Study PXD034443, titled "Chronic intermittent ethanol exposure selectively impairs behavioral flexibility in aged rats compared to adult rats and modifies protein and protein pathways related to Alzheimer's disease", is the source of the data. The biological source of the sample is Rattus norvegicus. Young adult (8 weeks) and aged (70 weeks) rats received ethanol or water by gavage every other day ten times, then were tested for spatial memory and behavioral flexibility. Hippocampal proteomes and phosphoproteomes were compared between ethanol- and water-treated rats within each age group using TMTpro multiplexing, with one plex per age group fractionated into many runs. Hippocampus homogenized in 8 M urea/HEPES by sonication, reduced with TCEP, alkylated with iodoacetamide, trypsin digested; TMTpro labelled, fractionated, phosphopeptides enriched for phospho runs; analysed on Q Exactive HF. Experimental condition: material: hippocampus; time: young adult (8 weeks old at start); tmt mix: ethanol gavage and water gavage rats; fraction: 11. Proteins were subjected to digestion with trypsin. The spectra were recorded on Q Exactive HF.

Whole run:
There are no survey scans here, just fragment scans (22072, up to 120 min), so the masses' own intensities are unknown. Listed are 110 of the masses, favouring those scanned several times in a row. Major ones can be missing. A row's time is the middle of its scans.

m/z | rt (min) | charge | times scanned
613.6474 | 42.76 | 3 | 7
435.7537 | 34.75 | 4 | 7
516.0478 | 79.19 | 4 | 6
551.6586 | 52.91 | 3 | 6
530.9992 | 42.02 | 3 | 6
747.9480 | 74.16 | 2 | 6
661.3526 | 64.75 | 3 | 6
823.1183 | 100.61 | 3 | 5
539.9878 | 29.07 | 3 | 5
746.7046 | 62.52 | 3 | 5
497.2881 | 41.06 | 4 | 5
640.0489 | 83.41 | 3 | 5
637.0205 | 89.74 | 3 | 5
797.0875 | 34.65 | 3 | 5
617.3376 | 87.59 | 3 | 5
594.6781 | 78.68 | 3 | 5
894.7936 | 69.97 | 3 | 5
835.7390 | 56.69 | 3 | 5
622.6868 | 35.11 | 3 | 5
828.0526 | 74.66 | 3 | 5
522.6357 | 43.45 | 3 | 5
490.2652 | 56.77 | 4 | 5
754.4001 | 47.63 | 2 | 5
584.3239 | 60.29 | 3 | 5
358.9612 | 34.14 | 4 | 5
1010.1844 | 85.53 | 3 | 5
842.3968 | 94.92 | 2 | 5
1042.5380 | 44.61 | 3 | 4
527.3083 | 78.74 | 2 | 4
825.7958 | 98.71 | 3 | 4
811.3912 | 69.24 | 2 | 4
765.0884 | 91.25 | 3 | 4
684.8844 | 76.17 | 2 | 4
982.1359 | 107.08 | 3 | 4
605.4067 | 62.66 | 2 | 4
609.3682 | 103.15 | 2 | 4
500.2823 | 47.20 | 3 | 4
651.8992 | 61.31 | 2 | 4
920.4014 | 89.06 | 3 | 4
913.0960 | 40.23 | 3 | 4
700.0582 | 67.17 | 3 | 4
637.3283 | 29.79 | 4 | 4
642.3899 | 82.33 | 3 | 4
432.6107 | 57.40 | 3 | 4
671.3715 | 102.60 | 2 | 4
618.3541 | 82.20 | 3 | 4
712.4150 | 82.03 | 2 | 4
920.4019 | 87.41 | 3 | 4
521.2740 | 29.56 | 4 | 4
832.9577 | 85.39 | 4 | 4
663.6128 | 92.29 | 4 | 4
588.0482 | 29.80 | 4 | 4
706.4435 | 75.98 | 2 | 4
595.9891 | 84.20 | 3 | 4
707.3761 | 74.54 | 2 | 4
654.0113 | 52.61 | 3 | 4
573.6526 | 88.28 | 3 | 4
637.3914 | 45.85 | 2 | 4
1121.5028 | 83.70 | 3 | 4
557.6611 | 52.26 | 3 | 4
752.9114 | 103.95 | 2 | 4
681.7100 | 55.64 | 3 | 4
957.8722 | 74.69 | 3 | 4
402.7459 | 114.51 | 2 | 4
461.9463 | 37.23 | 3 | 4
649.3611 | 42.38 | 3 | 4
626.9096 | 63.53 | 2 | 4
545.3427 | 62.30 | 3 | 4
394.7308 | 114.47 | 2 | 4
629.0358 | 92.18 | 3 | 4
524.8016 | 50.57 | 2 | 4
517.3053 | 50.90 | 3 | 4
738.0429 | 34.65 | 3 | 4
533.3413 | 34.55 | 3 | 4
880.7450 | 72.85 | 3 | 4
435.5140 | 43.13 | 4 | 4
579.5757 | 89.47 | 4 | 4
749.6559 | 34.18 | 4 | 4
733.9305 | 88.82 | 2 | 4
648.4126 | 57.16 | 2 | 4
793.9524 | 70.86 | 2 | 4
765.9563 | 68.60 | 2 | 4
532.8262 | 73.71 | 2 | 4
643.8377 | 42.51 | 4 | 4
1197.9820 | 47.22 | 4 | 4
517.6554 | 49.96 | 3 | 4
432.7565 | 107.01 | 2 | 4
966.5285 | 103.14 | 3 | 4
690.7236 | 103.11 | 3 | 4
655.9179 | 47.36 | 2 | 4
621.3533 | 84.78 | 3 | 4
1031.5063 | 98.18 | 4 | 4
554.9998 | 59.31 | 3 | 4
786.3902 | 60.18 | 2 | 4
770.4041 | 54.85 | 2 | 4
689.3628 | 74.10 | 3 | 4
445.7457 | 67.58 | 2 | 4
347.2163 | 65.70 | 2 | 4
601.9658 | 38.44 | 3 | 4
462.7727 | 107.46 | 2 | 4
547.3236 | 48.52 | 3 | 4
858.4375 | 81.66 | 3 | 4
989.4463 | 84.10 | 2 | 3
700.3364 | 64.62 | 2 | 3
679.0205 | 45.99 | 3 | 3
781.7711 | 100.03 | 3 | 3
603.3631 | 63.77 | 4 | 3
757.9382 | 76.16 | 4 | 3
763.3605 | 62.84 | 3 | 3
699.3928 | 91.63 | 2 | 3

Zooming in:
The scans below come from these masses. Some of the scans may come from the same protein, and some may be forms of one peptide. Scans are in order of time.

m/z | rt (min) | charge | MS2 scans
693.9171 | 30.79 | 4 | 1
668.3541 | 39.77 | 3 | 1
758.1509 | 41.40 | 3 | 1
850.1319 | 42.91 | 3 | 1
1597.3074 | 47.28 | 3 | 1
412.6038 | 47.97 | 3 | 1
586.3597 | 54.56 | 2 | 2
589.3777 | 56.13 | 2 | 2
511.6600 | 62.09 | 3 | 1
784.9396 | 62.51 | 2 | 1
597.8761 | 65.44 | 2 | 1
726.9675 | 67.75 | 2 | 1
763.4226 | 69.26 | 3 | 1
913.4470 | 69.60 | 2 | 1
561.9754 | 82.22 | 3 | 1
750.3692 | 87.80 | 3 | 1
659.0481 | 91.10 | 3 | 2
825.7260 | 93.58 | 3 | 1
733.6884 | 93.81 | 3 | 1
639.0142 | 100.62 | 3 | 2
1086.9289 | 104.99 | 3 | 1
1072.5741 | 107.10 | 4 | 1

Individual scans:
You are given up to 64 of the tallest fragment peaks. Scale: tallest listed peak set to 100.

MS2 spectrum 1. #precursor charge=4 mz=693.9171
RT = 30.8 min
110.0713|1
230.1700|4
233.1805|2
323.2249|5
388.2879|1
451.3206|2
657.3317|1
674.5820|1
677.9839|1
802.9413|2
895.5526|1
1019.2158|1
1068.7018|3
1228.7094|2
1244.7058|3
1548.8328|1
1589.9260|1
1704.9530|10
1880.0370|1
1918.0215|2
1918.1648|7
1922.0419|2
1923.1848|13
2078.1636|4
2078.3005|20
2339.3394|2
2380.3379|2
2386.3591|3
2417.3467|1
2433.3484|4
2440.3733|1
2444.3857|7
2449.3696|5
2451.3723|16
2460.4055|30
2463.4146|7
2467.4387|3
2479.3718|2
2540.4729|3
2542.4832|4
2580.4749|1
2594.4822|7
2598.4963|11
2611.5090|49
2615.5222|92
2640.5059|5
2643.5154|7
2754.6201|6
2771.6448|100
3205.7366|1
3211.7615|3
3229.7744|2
Peak labels:
y(1) 451.3206
y(4) 1068.7018
b(9) 1589.9260
b(10) 1704.9530
y(12) 1880.0370
Peptide: (tmtpro)-K(tmtpro)RPAENGVEDQGK(tmtpro)K(tmtpro)
Estimated confidence: 90%

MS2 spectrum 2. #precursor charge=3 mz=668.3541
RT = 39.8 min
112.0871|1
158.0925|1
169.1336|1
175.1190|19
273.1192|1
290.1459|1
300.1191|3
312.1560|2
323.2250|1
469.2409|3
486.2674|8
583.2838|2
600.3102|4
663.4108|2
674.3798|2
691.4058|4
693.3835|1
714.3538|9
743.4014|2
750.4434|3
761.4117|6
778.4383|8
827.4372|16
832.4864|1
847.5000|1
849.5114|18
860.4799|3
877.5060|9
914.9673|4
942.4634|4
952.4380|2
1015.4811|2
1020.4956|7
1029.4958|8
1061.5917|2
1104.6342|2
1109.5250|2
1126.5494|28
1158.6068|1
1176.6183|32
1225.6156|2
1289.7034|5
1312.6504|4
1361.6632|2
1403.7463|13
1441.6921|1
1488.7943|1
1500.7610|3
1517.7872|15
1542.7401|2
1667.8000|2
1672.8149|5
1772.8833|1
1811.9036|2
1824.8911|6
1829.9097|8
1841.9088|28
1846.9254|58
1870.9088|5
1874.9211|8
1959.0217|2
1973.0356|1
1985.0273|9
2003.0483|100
Peak labels:
R-NH3 immonium 112.0871
y(1)-NH3 158.0925
y(1) 175.1190
y(2)-NH3 273.1192
y(2) 290.1459
int PSD 300.1191
int PVD 312.1560
y(4)-NH3 469.2409
y(4) 486.2674
y(5)-NH3 583.2838
y(5) 600.3102
a(3) 663.4108
b(3)-NH3 674.3798
b(3) 691.4058
y(6) 714.3538
a(4) 750.4434
b(4)-NH3 761.4117
b(4) 778.4383
y(7) 827.4372
a(5) 849.5114
b(5)-NH3 860.4799
b(5) 877.5060
b(14)^2 914.9673
y(8) 942.4634
y(9) 1029.4958
b(7) 1061.5917
y(10)-NH3 1109.5250
y(10) 1126.5494
b(8)-H2O 1158.6068
b(8) 1176.6183
y(11) 1225.6156
b(9) 1289.7034
y(12) 1312.6504
b(10) 1403.7463
y(13) 1441.6921
b(11)-NH3 1500.7610
b(11) 1517.7872
y(14) 1542.7401
b(14)-NH3 1811.9036
parent 2003.0483
Peptide: (tmtpro)-RTESVPSDINNPVDR
Estimated confidence: 99%

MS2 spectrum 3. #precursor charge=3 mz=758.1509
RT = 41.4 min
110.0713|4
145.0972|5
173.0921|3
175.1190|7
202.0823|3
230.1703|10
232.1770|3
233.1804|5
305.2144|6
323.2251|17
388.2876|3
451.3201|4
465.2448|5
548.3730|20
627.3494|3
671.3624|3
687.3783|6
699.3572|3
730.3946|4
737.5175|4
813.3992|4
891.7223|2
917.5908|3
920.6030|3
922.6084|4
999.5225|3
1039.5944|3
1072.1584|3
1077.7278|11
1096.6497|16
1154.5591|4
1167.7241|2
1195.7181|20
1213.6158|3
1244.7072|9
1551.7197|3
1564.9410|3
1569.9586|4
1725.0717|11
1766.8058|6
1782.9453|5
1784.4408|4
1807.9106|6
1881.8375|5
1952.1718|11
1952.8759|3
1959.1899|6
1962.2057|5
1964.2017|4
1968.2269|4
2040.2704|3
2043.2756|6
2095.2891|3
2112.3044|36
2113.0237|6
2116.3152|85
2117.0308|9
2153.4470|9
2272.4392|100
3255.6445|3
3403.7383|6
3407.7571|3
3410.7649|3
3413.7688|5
Peak labels:
cleaved tag 305.2144
y(1) 451.3201
y(2) 548.3730
b(1) 737.5175
y(4) 1077.7278
b(4) 1096.6497
a(5) 1167.7241
b(5) 1195.7181
b(7) 1725.0717
parent 2272.4392
Peptide: (tmtpro)-K(tmtpro)TEEVPK(tmtpro)PK(tmtpro)
Estimated confidence: 99%

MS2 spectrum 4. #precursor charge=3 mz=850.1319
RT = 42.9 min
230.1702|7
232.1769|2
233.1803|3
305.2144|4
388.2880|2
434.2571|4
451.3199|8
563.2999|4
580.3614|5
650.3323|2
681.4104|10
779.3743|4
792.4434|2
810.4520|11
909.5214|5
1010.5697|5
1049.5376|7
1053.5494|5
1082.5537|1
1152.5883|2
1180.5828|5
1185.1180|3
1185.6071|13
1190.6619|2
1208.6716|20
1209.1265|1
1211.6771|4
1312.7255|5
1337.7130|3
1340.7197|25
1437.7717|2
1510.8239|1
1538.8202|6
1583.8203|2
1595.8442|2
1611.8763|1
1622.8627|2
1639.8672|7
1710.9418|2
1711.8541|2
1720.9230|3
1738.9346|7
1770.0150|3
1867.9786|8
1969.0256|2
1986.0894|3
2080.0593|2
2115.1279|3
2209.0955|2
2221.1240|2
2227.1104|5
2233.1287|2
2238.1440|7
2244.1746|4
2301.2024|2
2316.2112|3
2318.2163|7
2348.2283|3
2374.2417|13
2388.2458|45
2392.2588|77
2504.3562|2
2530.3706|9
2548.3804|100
Peak labels:
cleaved tag 305.2144
b(1) 434.2571
y(1) 451.3199
b(2) 563.2999
y(2) 580.3614
b(3) 650.3323
y(3) 681.4104
b(4) 779.3743
y(4)-H2O 792.4434
y(4) 810.4520
y(5) 909.5214
y(6) 1010.5697
b(13)^2 1049.5376
y(8)-H2O 1190.6619
y(8) 1208.6716
b(5) 1211.6771
a(6) 1312.7255
y(9) 1337.7130
b(6) 1340.7197
b(7) 1437.7717
a(8) 1510.8239
b(8) 1538.8202
a(9) 1611.8763
b(9) 1639.8672
a(10) 1710.9418
b(10)-H2O 1720.9230
b(10) 1738.9346
y(10) 1770.0150
b(11) 1867.9786
b(12) 1969.0256
y(12) 1986.0894
b(13)-H2O 2080.0593
y(13) 2115.1279
parent 2548.3804
Peptide: (tmtpro)-EESEK(tmtpro)EPTTVETEK(tmtpro)
Estimated confidence: 99%

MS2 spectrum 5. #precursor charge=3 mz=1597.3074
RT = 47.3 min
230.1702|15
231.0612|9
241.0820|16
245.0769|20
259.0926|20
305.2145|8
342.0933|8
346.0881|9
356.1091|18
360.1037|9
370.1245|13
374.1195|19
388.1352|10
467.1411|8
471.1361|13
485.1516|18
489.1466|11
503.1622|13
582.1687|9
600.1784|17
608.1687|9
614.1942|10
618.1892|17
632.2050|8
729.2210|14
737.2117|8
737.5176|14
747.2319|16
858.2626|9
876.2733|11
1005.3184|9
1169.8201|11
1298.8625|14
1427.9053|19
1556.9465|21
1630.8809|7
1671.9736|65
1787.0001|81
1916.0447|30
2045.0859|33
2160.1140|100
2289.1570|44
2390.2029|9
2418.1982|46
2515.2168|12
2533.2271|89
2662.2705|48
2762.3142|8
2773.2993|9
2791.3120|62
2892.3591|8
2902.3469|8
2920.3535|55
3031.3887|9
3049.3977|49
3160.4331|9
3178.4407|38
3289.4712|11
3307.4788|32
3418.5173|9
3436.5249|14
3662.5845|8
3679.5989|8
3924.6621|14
Peak labels:
int DN(deam) 231.0612
int EE-H2O 241.0820
y(2)-H2O 245.0769
int EE 259.0926
cleaved tag 305.2145
int DDD 346.0881
int EED-H2O 356.1091
y(3)-H2O 360.1037
int EEE-H2O 370.1245
int EED 374.1195
int EEE 388.1352
int EEDN(deam) 489.1466
int EEED 503.1622
y(5) 608.1687
y(6) 737.2117
b(1) 737.5176
b(2) 1169.8201
b(3) 1298.8625
b(4) 1427.9053
b(5) 1556.9465
b(6) 1671.9736
b(7) 1787.0001
b(8) 1916.0447
b(9) 2045.0859
b(10) 2160.1140
b(11) 2289.1570
a(12) 2390.2029
b(12) 2418.1982
b(13)-H2O 2515.2168
b(13) 2533.2271
b(14) 2662.2705
b(15)-H2O 2773.2993
b(15) 2791.3120
a(16) 2892.3591
b(16)-H2O 2902.3469
b(16) 2920.3535
b(17)-H2O 3031.3887
b(17) 3049.3977
b(18)-H2O 3160.4331
b(18) 3178.4407
b(19)-H2O 3289.4712
b(19) 3307.4788
b(20)-H2O 3418.5173
b(20) 3436.5249
b(22)-H2O 3662.5845
b(24) 3924.6621
Peptide: (tmtpro)-K(tmtpro)K(tmtpro)EEEDN(deam)EEDEEDEEEEEEEEDEDEEDDDDE
Estimated confidence: 99%

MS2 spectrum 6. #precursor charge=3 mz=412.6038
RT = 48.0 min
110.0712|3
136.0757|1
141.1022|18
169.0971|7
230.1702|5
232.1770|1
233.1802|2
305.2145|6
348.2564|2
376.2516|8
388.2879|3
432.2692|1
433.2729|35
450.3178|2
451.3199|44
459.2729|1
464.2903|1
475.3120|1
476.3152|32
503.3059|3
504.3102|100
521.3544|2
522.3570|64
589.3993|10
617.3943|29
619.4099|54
Peak labels:
int PA-CO 141.1022
int PA 169.0971
cleaved tag 305.2145
a(1) 348.2564
b(1) 376.2516
b(2) 433.2729
y(1) 451.3199
a(3) 476.3152
b(3) 504.3102
y(2) 522.3570
a(4) 589.3993
b(4) 617.3943
y(3) 619.4099
Peptide: (tmtpro)-AGALPAK(tmtpro)
Estimated confidence: 99%

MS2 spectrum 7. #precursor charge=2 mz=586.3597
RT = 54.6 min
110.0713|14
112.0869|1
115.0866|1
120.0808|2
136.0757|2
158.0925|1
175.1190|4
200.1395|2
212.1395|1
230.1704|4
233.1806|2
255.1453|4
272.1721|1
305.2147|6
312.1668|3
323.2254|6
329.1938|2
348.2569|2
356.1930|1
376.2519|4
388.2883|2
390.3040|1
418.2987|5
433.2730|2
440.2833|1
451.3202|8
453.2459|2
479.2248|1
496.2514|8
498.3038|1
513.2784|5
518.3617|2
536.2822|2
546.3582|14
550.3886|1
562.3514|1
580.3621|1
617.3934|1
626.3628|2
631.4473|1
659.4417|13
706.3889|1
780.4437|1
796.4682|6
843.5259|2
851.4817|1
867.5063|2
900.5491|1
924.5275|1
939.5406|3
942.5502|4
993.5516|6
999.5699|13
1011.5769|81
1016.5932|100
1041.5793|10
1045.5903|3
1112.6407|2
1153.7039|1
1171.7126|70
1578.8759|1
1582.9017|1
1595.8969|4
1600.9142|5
Peak labels:
R-NH3 immonium 112.0869
y(1)-NH3 158.0925
y(1) 175.1190
y(2)-NH3 255.1453
y(2) 272.1721
cleaved tag 305.2147
y(3)-NH3 312.1668
y(3) 329.1938
a(1) 348.2569
b(1) 376.2519
b(2) 433.2730
y(5)-NH3 496.2514
y(5) 513.2784
a(3) 518.3617
b(3) 546.3582
y(6) 626.3628
a(4) 631.4473
b(4) 659.4417
y(8) 796.4682
b(6) 843.5259
b(7) 900.5491
parent 1171.7126
Peptide: (tmtpro)-AGLLPSGPR
Estimated confidence: 99%

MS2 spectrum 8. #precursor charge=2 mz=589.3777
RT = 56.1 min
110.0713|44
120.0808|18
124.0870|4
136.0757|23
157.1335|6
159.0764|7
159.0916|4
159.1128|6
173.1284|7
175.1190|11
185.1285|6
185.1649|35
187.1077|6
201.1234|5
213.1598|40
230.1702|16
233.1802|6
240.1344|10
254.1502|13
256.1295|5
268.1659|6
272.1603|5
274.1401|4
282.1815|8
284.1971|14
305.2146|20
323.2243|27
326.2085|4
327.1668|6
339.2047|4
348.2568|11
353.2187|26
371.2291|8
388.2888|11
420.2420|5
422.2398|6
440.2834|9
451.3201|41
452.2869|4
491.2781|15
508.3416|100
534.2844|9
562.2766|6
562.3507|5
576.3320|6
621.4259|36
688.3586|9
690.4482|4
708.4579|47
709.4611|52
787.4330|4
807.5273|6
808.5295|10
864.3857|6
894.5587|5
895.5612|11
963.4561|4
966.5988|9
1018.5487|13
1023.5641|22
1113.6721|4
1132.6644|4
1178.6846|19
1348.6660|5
Peak labels:
int LA-CO 157.1335
int AS 159.0764
int SV-CO 159.1128
int SL-CO 173.1284
int LA 185.1285
a(2) 185.1649
int SV 187.1077
int SL 201.1234
b(2) 213.1598
int LAS-H2O 254.1502
int SVS-H2O 256.1295
int LAS 272.1603
int SVS 274.1401
b(3) 284.1971
cleaved tag 305.2146
b(4)-H2O 353.2187
b(4) 371.2291
y(1) 451.3201
b(5)-H2O 452.2869
y(2) 508.3416
y(3) 621.4259
y(4)-H2O 690.4482
y(4) 708.4579
y(5) 807.5273
y(6) 894.5587
Peptide: VLASVSLGK(tmtpro)
Estimated confidence: 99%

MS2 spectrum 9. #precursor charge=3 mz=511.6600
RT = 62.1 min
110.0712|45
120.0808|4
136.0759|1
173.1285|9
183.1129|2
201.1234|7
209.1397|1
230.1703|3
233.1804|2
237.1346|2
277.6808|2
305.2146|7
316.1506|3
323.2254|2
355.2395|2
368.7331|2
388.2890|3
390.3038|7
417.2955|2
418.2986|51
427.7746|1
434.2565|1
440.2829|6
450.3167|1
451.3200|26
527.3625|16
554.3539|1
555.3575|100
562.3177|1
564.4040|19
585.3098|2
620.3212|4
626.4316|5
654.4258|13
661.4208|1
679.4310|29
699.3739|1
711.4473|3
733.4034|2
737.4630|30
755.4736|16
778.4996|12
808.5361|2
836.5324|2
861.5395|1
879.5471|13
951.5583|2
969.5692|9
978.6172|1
Peak labels:
H immonium 110.0712
int VT-CO 173.1285
int VT-H2O 183.1129
int VT 201.1234
int HV-CO 209.1397
int HV 237.1346
cleaved tag 305.2146
int TVD 316.1506
a(1) 390.3038
b(1) 418.2986
b(5)^2 427.7746
y(1) 451.3200
a(2) 527.3625
b(2) 555.3575
y(2) 564.4040
a(3) 626.4316
b(3) 654.4258
y(3)-H2O 661.4208
y(3) 679.4310
b(4)-H2O 737.4630
b(4) 755.4736
y(4) 778.4996
b(5)-H2O 836.5324
y(5)-H2O 861.5395
y(5) 879.5471
b(6)-H2O 951.5583
b(6) 969.5692
y(6) 978.6172
Peptide: (tmtpro)-IHVTVDLK(tmtpro)
Estimated confidence: 99%

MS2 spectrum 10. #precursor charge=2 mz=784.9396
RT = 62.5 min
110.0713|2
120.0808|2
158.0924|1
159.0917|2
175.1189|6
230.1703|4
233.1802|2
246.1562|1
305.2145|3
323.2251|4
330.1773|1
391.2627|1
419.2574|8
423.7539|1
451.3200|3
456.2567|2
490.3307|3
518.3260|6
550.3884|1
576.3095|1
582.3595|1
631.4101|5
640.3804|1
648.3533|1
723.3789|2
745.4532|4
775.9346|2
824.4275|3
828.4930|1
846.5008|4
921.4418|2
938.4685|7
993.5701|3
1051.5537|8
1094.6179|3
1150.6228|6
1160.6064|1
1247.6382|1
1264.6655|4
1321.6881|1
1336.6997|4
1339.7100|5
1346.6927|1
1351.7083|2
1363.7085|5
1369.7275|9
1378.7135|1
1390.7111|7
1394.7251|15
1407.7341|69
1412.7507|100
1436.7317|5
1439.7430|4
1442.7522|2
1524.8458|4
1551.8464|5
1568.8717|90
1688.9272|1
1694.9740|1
Peak labels:
F immonium 120.0808
y(1)-NH3 158.0924
y(1) 175.1189
y(2) 246.1562
cleaved tag 305.2145
y(3)-NH3 330.1773
a(1) 391.2627
b(1) 419.2574
a(2) 490.3307
b(2) 518.3260
y(5) 576.3095
b(3) 631.4101
y(6) 723.3789
b(4) 745.4532
parent-H2O^2 775.9346
y(7) 824.4275
b(5)-H2O 828.4930
b(5) 846.5008
y(8)-NH3 921.4418
y(8) 938.4685
b(6) 993.5701
y(9) 1051.5537
b(7) 1094.6179
y(10) 1150.6228
parent 1568.8717
Peptide: (tmtpro)-NVINTFTQTAR
Estimated confidence: 99%

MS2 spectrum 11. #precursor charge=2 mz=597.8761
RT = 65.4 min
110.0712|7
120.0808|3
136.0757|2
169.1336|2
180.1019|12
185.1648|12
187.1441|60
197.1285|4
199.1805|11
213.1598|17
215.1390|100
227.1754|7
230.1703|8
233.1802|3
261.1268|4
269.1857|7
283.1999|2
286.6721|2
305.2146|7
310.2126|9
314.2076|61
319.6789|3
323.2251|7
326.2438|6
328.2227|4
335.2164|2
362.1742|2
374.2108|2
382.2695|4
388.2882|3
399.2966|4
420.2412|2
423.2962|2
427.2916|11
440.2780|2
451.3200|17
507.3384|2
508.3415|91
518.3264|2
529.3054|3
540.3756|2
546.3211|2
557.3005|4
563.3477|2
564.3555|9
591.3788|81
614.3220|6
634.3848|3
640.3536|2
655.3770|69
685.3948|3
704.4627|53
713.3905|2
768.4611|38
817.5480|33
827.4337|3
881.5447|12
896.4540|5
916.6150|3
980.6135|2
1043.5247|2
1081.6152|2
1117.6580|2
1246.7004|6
Peak labels:
int LV-CO 185.1648
a(2) 187.1441
b(2)-H2O 197.1285
int LL-CO 199.1805
int LV 213.1598
b(2) 215.1390
int LL 227.1754
int LM(ox) 261.1268
cleaved tag 305.2146
b(3) 314.2076
int LVL 326.2438
int LLM(ox) 374.2108
a(4) 399.2966
b(4) 427.2916
y(1) 451.3200
y(2) 508.3415
b(5) 540.3756
y(3)-CH4SO 591.3788
y(3) 655.3770
y(4)-CH4SO 704.4627
y(4) 768.4611
y(5)-CH4SO 817.5480
y(5) 881.5447
y(6)-CH4SO 916.6150
y(6) 980.6135
Peptide: TLVLLM(ox)GK(tmtpro)
Estimated confidence: 99%

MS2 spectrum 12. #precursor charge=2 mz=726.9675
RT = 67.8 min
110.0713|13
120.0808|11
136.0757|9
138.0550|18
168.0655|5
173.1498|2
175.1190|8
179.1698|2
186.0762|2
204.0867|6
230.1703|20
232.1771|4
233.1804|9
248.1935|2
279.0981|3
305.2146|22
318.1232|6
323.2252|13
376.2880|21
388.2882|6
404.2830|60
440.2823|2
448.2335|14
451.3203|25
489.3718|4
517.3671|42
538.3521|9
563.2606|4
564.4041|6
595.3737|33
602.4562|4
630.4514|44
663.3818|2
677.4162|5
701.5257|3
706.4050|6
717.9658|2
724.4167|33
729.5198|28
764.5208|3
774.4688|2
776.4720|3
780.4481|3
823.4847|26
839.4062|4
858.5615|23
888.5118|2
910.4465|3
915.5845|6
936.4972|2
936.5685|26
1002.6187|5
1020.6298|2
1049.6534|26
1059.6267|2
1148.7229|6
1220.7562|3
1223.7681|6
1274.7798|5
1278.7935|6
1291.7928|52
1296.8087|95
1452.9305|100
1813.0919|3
Peak labels:
cleaved tag 305.2146
a(1) 376.2880
b(1) 404.2830
y(1) 451.3203
a(2) 489.3718
b(2) 517.3671
y(2) 538.3521
y(3) 595.3737
a(3) 602.4562
b(3) 630.4514
a(4) 701.5257
y(4)-H2O 706.4050
parent-H2O^2 717.9658
y(4) 724.4167
b(4) 729.5198
y(5) 823.4847
b(5) 858.5615
b(6) 915.5845
y(6) 936.5685
b(7) 1002.6187
y(7) 1049.6534
parent 1452.9305
Peptide: (tmtpro)-VILVEGSK(tmtpro)
Estimated confidence: 99%

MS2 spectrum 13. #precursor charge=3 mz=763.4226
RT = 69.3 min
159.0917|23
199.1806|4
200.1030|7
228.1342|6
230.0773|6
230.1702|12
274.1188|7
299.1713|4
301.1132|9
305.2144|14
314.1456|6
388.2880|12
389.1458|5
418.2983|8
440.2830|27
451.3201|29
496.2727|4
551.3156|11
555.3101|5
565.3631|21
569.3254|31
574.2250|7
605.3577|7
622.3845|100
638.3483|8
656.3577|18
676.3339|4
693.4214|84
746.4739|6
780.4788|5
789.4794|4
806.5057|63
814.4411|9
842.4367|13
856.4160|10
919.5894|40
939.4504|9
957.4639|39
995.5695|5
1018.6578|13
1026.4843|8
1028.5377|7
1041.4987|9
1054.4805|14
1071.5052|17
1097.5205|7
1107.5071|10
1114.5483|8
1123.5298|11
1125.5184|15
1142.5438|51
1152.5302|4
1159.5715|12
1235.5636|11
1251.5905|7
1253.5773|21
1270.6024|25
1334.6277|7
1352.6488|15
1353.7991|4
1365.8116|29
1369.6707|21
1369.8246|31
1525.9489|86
Peak labels:
W immonium 159.0917
int AQ 200.1030
int QV 228.1342
int DN 230.0773
int SW 274.1188
int AQV 299.1713
int DNA 301.1132
cleaved tag 305.2144
int NAQ 314.1456
int SWD 389.1458
y(1) 451.3201
b(2)-H2O 551.3156
y(2) 565.3631
b(2) 569.3254
y(3)-NH3 605.3577
y(3) 622.3845
b(3)-H2O 638.3483
b(3) 656.3577
y(4) 693.4214
y(5)-NH3 789.4794
y(5) 806.5057
a(4) 814.4411
b(4) 842.4367
y(6) 919.5894
b(5)-H2O 939.4504
b(5) 957.4639
y(7) 1018.6578
b(6)-NH3 1054.4805
b(6) 1071.5052
a(7) 1114.5483
b(7)-NH3 1125.5184
b(7) 1142.5438
b(8)-NH3 1253.5773
b(8) 1270.6024
b(9)-NH3 1352.6488
b(9) 1369.6707
Peptide: (tmtpro)-TYSWDNAQVILAGNK(tmtpro)
Estimated confidence: 99%

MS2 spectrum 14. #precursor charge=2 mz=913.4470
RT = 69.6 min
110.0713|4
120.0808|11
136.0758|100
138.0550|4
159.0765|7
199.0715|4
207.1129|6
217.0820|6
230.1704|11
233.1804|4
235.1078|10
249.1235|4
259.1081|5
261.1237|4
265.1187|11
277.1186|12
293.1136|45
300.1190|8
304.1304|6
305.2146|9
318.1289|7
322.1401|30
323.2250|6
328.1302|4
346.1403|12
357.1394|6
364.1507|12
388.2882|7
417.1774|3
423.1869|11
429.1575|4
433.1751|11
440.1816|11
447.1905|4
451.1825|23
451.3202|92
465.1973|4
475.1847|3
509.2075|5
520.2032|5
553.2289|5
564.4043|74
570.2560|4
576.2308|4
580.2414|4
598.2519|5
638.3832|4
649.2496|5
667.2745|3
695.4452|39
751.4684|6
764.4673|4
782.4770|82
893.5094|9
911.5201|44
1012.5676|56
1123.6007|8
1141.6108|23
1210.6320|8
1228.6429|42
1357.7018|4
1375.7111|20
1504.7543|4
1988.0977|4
Peak labels:
F immonium 120.0808
Y immonium 136.0758
b(2) 159.0765
int SE-H2O 199.0715
int AY-CO 207.1129
int SE 217.0820
int AY 235.1078
int EF-CO 249.1235
int EF-H2O 259.1081
int YE-CO 265.1187
int EF 277.1186
int YE 293.1136
int SET-H2O 300.1190
b(3)-H2O 304.1304
cleaved tag 305.2146
int SET 318.1289
b(3) 322.1401
int AYE-H2O 346.1403
int AYE 364.1507
a(4) 423.1869
b(4)-H2O 433.1751
int YEF 440.1816
b(4) 451.1825
y(1) 451.3202
int FSET 465.1973
y(2) 564.4043
a(5) 570.2560
b(5)-H2O 580.2414
b(5) 598.2519
b(6)-H2O 667.2745
y(3) 695.4452
y(4)-H2O 764.4673
y(4) 782.4770
y(5)-H2O 893.5094
y(5) 911.5201
y(6) 1012.5676
y(7)-H2O 1123.6007
y(7) 1141.6108
y(8)-H2O 1210.6320
y(8) 1228.6429
y(9)-H2O 1357.7018
y(9) 1375.7111
y(10) 1504.7543
Peptide: SAYEFSETESMLK(tmtpro)
Estimated confidence: 99%

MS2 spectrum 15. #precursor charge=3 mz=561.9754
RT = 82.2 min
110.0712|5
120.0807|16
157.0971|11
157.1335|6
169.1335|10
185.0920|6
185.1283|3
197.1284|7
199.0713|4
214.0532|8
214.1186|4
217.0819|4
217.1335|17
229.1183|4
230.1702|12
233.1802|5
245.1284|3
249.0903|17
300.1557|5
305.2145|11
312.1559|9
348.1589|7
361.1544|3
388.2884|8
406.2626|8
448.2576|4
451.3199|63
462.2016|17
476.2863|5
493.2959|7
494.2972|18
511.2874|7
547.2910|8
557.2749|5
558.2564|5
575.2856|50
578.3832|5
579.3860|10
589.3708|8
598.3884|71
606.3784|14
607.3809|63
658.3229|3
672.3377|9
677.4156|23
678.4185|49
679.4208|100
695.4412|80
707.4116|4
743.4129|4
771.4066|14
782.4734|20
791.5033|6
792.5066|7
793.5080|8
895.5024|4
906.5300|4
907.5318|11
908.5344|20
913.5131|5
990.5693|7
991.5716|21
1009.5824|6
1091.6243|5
Peak labels:
F immonium 120.0807
int PV-CO 169.1335
b(2)-CH4SO 185.0920
int PV 197.1284
int VN 214.1186
int PF-CO 217.1335
int PF 245.1284
b(2) 249.0903
cleaved tag 305.2145
b(3) 348.1589
int M(ox)VN 361.1544
y(5)-H2O^2 448.2576
y(1) 451.3199
b(4) 462.2016
b(5)-CH4SO 511.2874
a(5) 547.2910
b(5)-H2O 557.2749
b(5)-NH3 558.2564
b(5) 575.2856
y(2) 598.3884
b(6) 672.3377
y(3)-NH3 678.4185
y(3) 695.4412
b(7)-CH4SO 707.4116
a(7) 743.4129
b(7) 771.4066
y(4) 782.4734
y(5)-H2O 895.5024
y(5) 913.5131
y(7)-H2O 1091.6243
Peptide: TM(ox)VNLPVMSPFK(tmtpro)
Estimated confidence: 99%

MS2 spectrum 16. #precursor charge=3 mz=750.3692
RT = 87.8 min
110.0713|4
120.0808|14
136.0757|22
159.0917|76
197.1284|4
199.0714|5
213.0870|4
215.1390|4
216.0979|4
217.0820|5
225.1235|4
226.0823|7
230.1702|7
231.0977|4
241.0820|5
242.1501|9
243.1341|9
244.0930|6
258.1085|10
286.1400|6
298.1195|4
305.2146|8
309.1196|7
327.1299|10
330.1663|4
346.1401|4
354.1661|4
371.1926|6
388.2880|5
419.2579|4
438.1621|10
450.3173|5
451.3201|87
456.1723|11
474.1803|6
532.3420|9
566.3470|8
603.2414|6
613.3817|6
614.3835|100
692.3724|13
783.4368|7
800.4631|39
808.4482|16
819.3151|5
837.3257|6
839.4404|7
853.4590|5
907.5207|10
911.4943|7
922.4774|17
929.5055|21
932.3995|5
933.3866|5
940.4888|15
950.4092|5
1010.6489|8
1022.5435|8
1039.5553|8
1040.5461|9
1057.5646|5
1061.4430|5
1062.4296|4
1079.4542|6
Peak labels:
F immonium 120.0808
Y immonium 136.0757
W immonium 159.0917
int SE-H2O 199.0714
int TE-H2O 213.0870
int EL-CO 215.1390
a(2) 216.0979
int SE 217.0820
int EL-H2O 225.1235
b(2)-H2O 226.0823
int TE 231.0977
int LQ 242.1501
int EL 243.1341
b(2) 244.0930
int QE 258.1085
cleaved tag 305.2146
b(3)-H2O 327.1299
int SEL 330.1663
int ELQ 371.1926
y(1) 451.3201
b(4)-H2O 456.1723
b(4) 474.1803
b(5)-H2O 603.2414
y(2) 614.3835
y(3)-NH3 783.4368
y(3) 800.4631
b(7)-H2O 819.3151
b(7) 837.3257
y(4)-H2O 911.4943
y(4) 929.5055
b(8)-H2O 932.3995
b(8)-NH3 933.3866
b(8) 950.4092
y(5)-H2O 1039.5553
y(5)-NH3 1040.5461
y(5) 1057.5646
b(9)-H2O 1061.4430
b(9)-NH3 1062.4296
b(9) 1079.4542
Peptide: ENTEFSELELQEWYK(tmtpro)
Estimated confidence: 99%

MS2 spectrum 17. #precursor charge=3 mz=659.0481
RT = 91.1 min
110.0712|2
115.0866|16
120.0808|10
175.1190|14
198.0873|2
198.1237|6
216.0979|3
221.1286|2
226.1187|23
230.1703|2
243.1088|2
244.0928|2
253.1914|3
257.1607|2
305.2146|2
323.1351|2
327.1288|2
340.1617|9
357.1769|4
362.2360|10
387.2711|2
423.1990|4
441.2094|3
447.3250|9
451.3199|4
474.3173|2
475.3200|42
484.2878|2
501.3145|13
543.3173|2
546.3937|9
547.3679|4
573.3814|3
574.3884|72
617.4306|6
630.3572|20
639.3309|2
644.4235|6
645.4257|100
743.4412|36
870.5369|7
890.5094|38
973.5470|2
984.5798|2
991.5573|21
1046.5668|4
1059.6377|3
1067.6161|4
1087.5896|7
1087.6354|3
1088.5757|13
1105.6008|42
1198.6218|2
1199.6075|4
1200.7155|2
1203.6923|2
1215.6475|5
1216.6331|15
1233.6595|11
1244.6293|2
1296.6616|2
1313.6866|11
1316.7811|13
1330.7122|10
Peak labels:
F immonium 120.0808
y(1) 175.1190
int NT-H2O 198.0873
int PQ-CO 198.1237
int NT 216.0979
int PQ 226.1187
int QN 243.1088
int EN 244.0928
y(2)-NH3 257.1607
cleaved tag 305.2146
int PQN 340.1617
int LEN 357.1769
b(1) 362.2360
y(3) 387.2711
int PQNT 441.2094
a(2) 447.3250
b(2) 475.3200
y(4)-NH3 484.2878
y(4) 501.3145
a(3) 546.3937
b(3) 574.3884
a(4) 617.4306
y(5) 630.3572
b(4) 645.4257
y(6) 743.4412
b(6) 870.5369
y(7) 890.5094
y(8)-H2O 973.5470
b(7) 984.5798
y(8) 991.5573
b(8)-H2O 1067.6161
y(9)-H2O 1087.5896
y(9)-NH3 1088.5757
y(9) 1105.6008
y(10)-NH3 1216.6331
y(10) 1233.6595
y(11)-NH3 1313.6866
y(11) 1330.7122
Peptide: (tmtpro)-GLVAPQNTFLENIVR
Estimated confidence: 99%

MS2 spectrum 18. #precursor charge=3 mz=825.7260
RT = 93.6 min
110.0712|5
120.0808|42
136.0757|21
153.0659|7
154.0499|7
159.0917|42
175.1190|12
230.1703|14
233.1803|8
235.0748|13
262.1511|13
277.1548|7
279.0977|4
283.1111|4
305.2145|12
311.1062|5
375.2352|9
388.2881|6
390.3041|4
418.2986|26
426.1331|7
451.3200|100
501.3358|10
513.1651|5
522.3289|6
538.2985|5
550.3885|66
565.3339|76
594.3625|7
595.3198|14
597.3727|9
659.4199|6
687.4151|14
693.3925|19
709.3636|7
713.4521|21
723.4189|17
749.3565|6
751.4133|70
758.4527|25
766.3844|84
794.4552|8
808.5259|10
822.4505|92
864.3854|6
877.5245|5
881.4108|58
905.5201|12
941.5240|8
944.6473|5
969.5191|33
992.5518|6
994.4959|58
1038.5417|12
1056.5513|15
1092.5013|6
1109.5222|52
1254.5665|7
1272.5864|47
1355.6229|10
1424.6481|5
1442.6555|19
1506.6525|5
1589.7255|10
Peak labels:
F immonium 120.0808
Y immonium 136.0757
W immonium 159.0917
y(1) 175.1190
int SM(ox) 235.0748
y(2) 262.1511
int YI 277.1548
int YD 279.0977
int M(ox)Y-CO 283.1111
cleaved tag 305.2145
int M(ox)Y 311.1062
y(3) 375.2352
a(1) 390.3041
b(1) 418.2986
int M(ox)YD 426.1331
b(2)-CH4SO 501.3358
int SM(ox)YD 513.1651
y(4) 538.2985
b(2) 565.3339
y(5) 595.3198
b(3)-CH4SO 687.4151
y(6) 709.3636
a(3) 723.4189
y(7)-NH3 749.3565
b(3) 751.4133
b(4)-CH4SO 758.4527
y(7) 766.3844
a(4) 794.4552
b(4) 822.4505
y(8)-NH3 864.3854
y(8) 881.4108
b(5)-CH4SO 905.5201
a(5) 941.5240
b(5) 969.5191
b(6)-CH4SO 992.5518
y(9) 994.4959
b(6)-H2O 1038.5417
b(6) 1056.5513
y(10)-NH3 1092.5013
y(10) 1109.5222
y(11)-H2O 1254.5665
y(11) 1272.5864
y(12)-CH4SO 1355.6229
y(13)-CH4SO 1442.6555
y(13) 1506.6525
y(14)-CH4SO 1589.7255
Peptide: (tmtpro)-LM(ox)WAFSM(ox)YDLDGNGYISR
Estimated confidence: 99%

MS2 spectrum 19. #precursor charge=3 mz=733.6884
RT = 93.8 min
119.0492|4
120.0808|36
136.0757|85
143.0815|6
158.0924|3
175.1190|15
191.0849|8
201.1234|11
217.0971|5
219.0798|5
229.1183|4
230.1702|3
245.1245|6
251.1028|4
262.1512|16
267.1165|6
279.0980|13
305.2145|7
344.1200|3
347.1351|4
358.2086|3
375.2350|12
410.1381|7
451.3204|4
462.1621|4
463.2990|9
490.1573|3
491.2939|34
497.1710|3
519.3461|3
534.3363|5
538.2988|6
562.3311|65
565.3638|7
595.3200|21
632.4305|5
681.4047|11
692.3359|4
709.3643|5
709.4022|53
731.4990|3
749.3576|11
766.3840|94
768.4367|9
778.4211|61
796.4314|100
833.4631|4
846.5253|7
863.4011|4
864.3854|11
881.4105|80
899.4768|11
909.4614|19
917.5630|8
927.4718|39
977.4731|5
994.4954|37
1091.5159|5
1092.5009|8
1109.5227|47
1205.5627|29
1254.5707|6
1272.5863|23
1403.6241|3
Compared with scan 18, this peptide measures about 276.11 Da lighter. Shared peaks include scan 18's y(4), y(5), y(6), y(7), y(8), y(9), y(10) and y(11).
Peak labels:
F immonium 120.0808
Y immonium 136.0757
y(1)-NH3 158.0924
y(1) 175.1190
int SM-CO 191.0849
int IS 201.1234
int SM 219.0798
int DL 229.1183
y(2)-NH3 245.1245
int YD-CO 251.1028
y(2) 262.1512
int YD 279.0980
cleaved tag 305.2145
int DGNG 344.1200
y(3)-NH3 358.2086
y(3) 375.2350
int MYD 410.1381
a(1) 463.2990
b(1) 491.2939
int SMYD 497.1710
a(2) 534.3363
y(4) 538.2988
b(2) 562.3311
y(5) 595.3200
a(3) 681.4047
y(6)-NH3 692.3359
y(6) 709.3643
b(3) 709.4022
y(7)-NH3 749.3576
y(7) 766.3840
a(4) 768.4367
b(4)-H2O 778.4211
b(4) 796.4314
y(8)-H2O 863.4011
y(8)-NH3 864.3854
y(8) 881.4105
a(5) 899.4768
b(5)-H2O 909.4614
b(5) 927.4718
y(9)-NH3 977.4731
y(9) 994.4954
y(10)-H2O 1091.5159
y(10)-NH3 1092.5009
y(10) 1109.5227
b(7) 1205.5627
y(11)-H2O 1254.5707
y(11) 1272.5863
y(12) 1403.6241
Peptide: (tmtpro)-WAFSMYDLDGNGYISR
Estimated confidence: 99%

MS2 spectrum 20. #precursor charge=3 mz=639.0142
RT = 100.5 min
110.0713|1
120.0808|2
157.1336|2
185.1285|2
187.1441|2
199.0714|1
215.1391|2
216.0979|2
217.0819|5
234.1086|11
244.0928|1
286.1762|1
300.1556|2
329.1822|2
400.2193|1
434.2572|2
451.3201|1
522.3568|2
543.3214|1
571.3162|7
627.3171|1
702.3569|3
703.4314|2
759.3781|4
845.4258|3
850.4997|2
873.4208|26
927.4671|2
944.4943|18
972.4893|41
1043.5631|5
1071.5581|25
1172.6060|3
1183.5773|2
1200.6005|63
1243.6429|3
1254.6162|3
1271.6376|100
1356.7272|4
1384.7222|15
Peak labels:
H immonium 110.0713
int AL-CO 157.1336
int AL 185.1285
int LT-CO 187.1441
int LT 215.1391
y(2)-H2O 216.0979
y(2)-NH3 217.0819
y(2) 234.1086
int ALT 286.1762
int VEA 300.1556
y(3)-H2O 329.1822
y(4)-H2O 400.2193
b(1) 434.2572
a(2) 543.3214
b(2) 571.3162
b(9)-H2O^2 627.3171
b(3) 702.3569
b(4) 759.3781
a(5) 845.4258
b(5) 873.4208
a(6) 944.4943
b(6) 972.4893
a(7) 1043.5631
b(7) 1071.5581
a(8) 1172.6060
b(8)-NH3 1183.5773
b(8) 1200.6005
a(9) 1243.6429
b(9)-NH3 1254.6162
b(9) 1271.6376
a(10) 1356.7272
b(10) 1384.7222
Peptide: (tmtpro)-EHMGNVVEALIALTN
Estimated confidence: 99%

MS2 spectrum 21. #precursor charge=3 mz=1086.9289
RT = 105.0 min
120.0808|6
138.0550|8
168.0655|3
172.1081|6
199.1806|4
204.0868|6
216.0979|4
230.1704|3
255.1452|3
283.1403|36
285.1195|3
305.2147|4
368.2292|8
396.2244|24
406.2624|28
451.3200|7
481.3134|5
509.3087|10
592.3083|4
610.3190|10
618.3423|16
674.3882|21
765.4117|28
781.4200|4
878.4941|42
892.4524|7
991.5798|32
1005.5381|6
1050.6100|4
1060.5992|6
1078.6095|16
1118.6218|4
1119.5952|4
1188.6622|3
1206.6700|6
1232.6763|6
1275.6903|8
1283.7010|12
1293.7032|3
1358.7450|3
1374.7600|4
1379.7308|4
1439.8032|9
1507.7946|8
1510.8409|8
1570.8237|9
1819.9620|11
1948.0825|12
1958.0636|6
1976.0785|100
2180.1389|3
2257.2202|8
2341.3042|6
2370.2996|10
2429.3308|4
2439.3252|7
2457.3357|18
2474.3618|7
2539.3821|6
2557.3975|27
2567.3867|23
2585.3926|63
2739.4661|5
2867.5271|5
Peak labels:
F immonium 120.0808
int SQ 216.0979
int QPG 283.1403
cleaved tag 305.2147
int PGQL 396.2244
b(1) 406.2624
int PGQLI 509.3087
int PPSLSQ 610.3190
b(3) 618.3423
y(6) 674.3882
b(4) 765.4117
b(5) 878.4941
b(6) 991.5798
a(7) 1050.6100
b(7)-H2O 1060.5992
b(7) 1078.6095
b(8)-H2O 1188.6622
b(8) 1206.6700
b(9)-H2O 1275.6903
y(12) 1283.7010
b(9) 1293.7032
b(10)-H2O 1374.7600
y(13) 1439.8032
b(11) 1507.7946
y(14) 1510.8409
y(18)-H2O 1948.0825
b(15)-H2O 1958.0636
b(15) 1976.0785
b(18) 2257.2202
b(19) 2370.2996
a(20) 2429.3308
b(20)-H2O 2439.3252
b(20) 2457.3357
a(21) 2557.3975
b(21)-H2O 2567.3867
b(21) 2585.3926
b(23) 2739.4661
b(24) 2867.5271
Peptide: (tmtpro)-TPDFLLSQSVDQLARPPSLSQPGQLIF
Estimated confidence: 99%

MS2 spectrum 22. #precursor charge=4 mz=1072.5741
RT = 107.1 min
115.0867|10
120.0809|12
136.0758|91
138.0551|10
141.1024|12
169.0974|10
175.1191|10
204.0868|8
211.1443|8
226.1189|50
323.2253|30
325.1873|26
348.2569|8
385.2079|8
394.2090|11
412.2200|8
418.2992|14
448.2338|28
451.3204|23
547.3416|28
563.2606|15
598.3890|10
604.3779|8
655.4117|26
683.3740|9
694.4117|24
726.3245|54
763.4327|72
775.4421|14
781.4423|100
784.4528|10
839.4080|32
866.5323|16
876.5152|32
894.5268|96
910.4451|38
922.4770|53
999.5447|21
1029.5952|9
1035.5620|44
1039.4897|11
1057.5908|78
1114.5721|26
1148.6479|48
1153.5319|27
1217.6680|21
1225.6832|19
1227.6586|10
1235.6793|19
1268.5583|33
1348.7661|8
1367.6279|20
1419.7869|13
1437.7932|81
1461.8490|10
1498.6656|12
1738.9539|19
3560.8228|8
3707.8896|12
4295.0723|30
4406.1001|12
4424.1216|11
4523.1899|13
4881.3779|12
Peak labels:
F immonium 120.0809
Y immonium 136.0758
int DGVL 385.2079
y(1) 451.3204
y(2) 598.3890
b(2) 604.3779
y(3) 655.4117
b(4) 775.4421
y(4) 784.4528
b(5) 922.4770
y(7) 999.5447
b(6) 1035.5620
y(8) 1114.5721
b(7) 1148.6479
b(8)-H2O 1217.6680
y(9) 1227.6586
b(8) 1235.6793
b(9) 1348.7661
y(11)-H2O 1419.7869
y(11) 1437.7932
b(10) 1461.8490
b(12) 1738.9539
Peptide: (tmtpro)-WINGM(ox)LISLLNYEDGVLDPSSIVPLIDGGTEGFK(tmtpro)
Estimated confidence: 95%

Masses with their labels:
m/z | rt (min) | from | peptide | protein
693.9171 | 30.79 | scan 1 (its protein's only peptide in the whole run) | (tmtpro)-K(tmtpro)RPAENGVEDQGK(tmtpro)K(tmtpro) | Rpf2 (rests on one peptide)
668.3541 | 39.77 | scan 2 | (tmtpro)-RTESVPSDINNPVDR | Ksr1
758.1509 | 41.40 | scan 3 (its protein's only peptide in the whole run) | (tmtpro)-K(tmtpro)TEEVPK(tmtpro)PK(tmtpro) | Cast (rests on one peptide)
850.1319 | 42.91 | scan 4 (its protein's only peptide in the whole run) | (tmtpro)-EESEK(tmtpro)EPTTVETEK(tmtpro) | Mkrn1 (rests on one peptide)
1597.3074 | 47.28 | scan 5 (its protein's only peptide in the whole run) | (tmtpro)-K(tmtpro)K(tmtpro)EEEDN(deam)EEDEEDEEEEEEEEDEDEEDDDDE | a variant or close relative of Hmgb1 (rests on one peptide)
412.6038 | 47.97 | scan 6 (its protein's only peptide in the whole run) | (tmtpro)-AGALPAK(tmtpro) | Ptgr3 (rests on one peptide)
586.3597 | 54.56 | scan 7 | (tmtpro)-AGLLPSGPR | Fdxr
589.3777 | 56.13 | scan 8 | VLASVSLGK(tmtpro) | Ksr1
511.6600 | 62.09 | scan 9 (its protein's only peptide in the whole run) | (tmtpro)-IHVTVDLK(tmtpro) | Gmds (rests on one peptide)
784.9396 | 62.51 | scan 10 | (tmtpro)-NVINTFTQTAR | Fdxr
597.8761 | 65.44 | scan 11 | TLVLLM(ox)GK(tmtpro) | Pfn1
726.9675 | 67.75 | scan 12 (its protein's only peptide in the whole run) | (tmtpro)-VILVEGSK(tmtpro) | Ppox (rests on one peptide)
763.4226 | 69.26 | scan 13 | (tmtpro)-TYSWDNAQVILAGNK(tmtpro) | Rab3c
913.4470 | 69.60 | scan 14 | SAYEFSETESMLK(tmtpro) | Lta4h
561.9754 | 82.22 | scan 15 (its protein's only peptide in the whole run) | TM(ox)VNLPVMSPFK(tmtpro) | Itpka (rests on one peptide)
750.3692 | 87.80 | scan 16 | ENTEFSELELQEWYK(tmtpro) | Hpca
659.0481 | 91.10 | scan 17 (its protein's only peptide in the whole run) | (tmtpro)-GLVAPQNTFLENIVR | Kcnh1 (or a close relative) (rests on one peptide)
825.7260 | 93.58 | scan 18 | (tmtpro)-LM(ox)WAFSM(ox)YDLDGNGYISR | Hpca
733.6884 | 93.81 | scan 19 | (tmtpro)-WAFSMYDLDGNGYISR | Hpca (or a close relative)
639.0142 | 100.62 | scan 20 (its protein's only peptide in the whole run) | (tmtpro)-EHMGNVVEALIALTN | Hypk (rests on one peptide)
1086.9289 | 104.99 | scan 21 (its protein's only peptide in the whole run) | (tmtpro)-TPDFLLSQSVDQLARPPSLSQPGQLIF | Fam171a2 (rests on one peptide)
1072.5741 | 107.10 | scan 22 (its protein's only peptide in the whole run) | (tmtpro)-WINGM(ox)LISLLNYEDGVLDPSSIVPLIDGGTEGFK(tmtpro) | Uba3 (rests on one peptide)

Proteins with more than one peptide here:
- Scans 2 and 8: 2 peptides of Kinase suppressor of ras 1 (Ksr1, A0A8I6AAT0). These scans cover residues 391-405 and 807-815 of its 915 residues.
- Scans 7 and 10: 2 peptides of NADPH:adrenodoxin oxidoreductase, mitochondrial (Fdxr, P56522). These scans cover residues 94-104 and 430-438 of its 494 residues.
- Scans 16, 18 and 19: 3 peptides of Neuron-specific calcium-binding protein hippocalcin (Hpca, P84076). These scans cover residues 18-32 and 101-118 of its 193 residues. 1 of the peptides could also come from a close relative.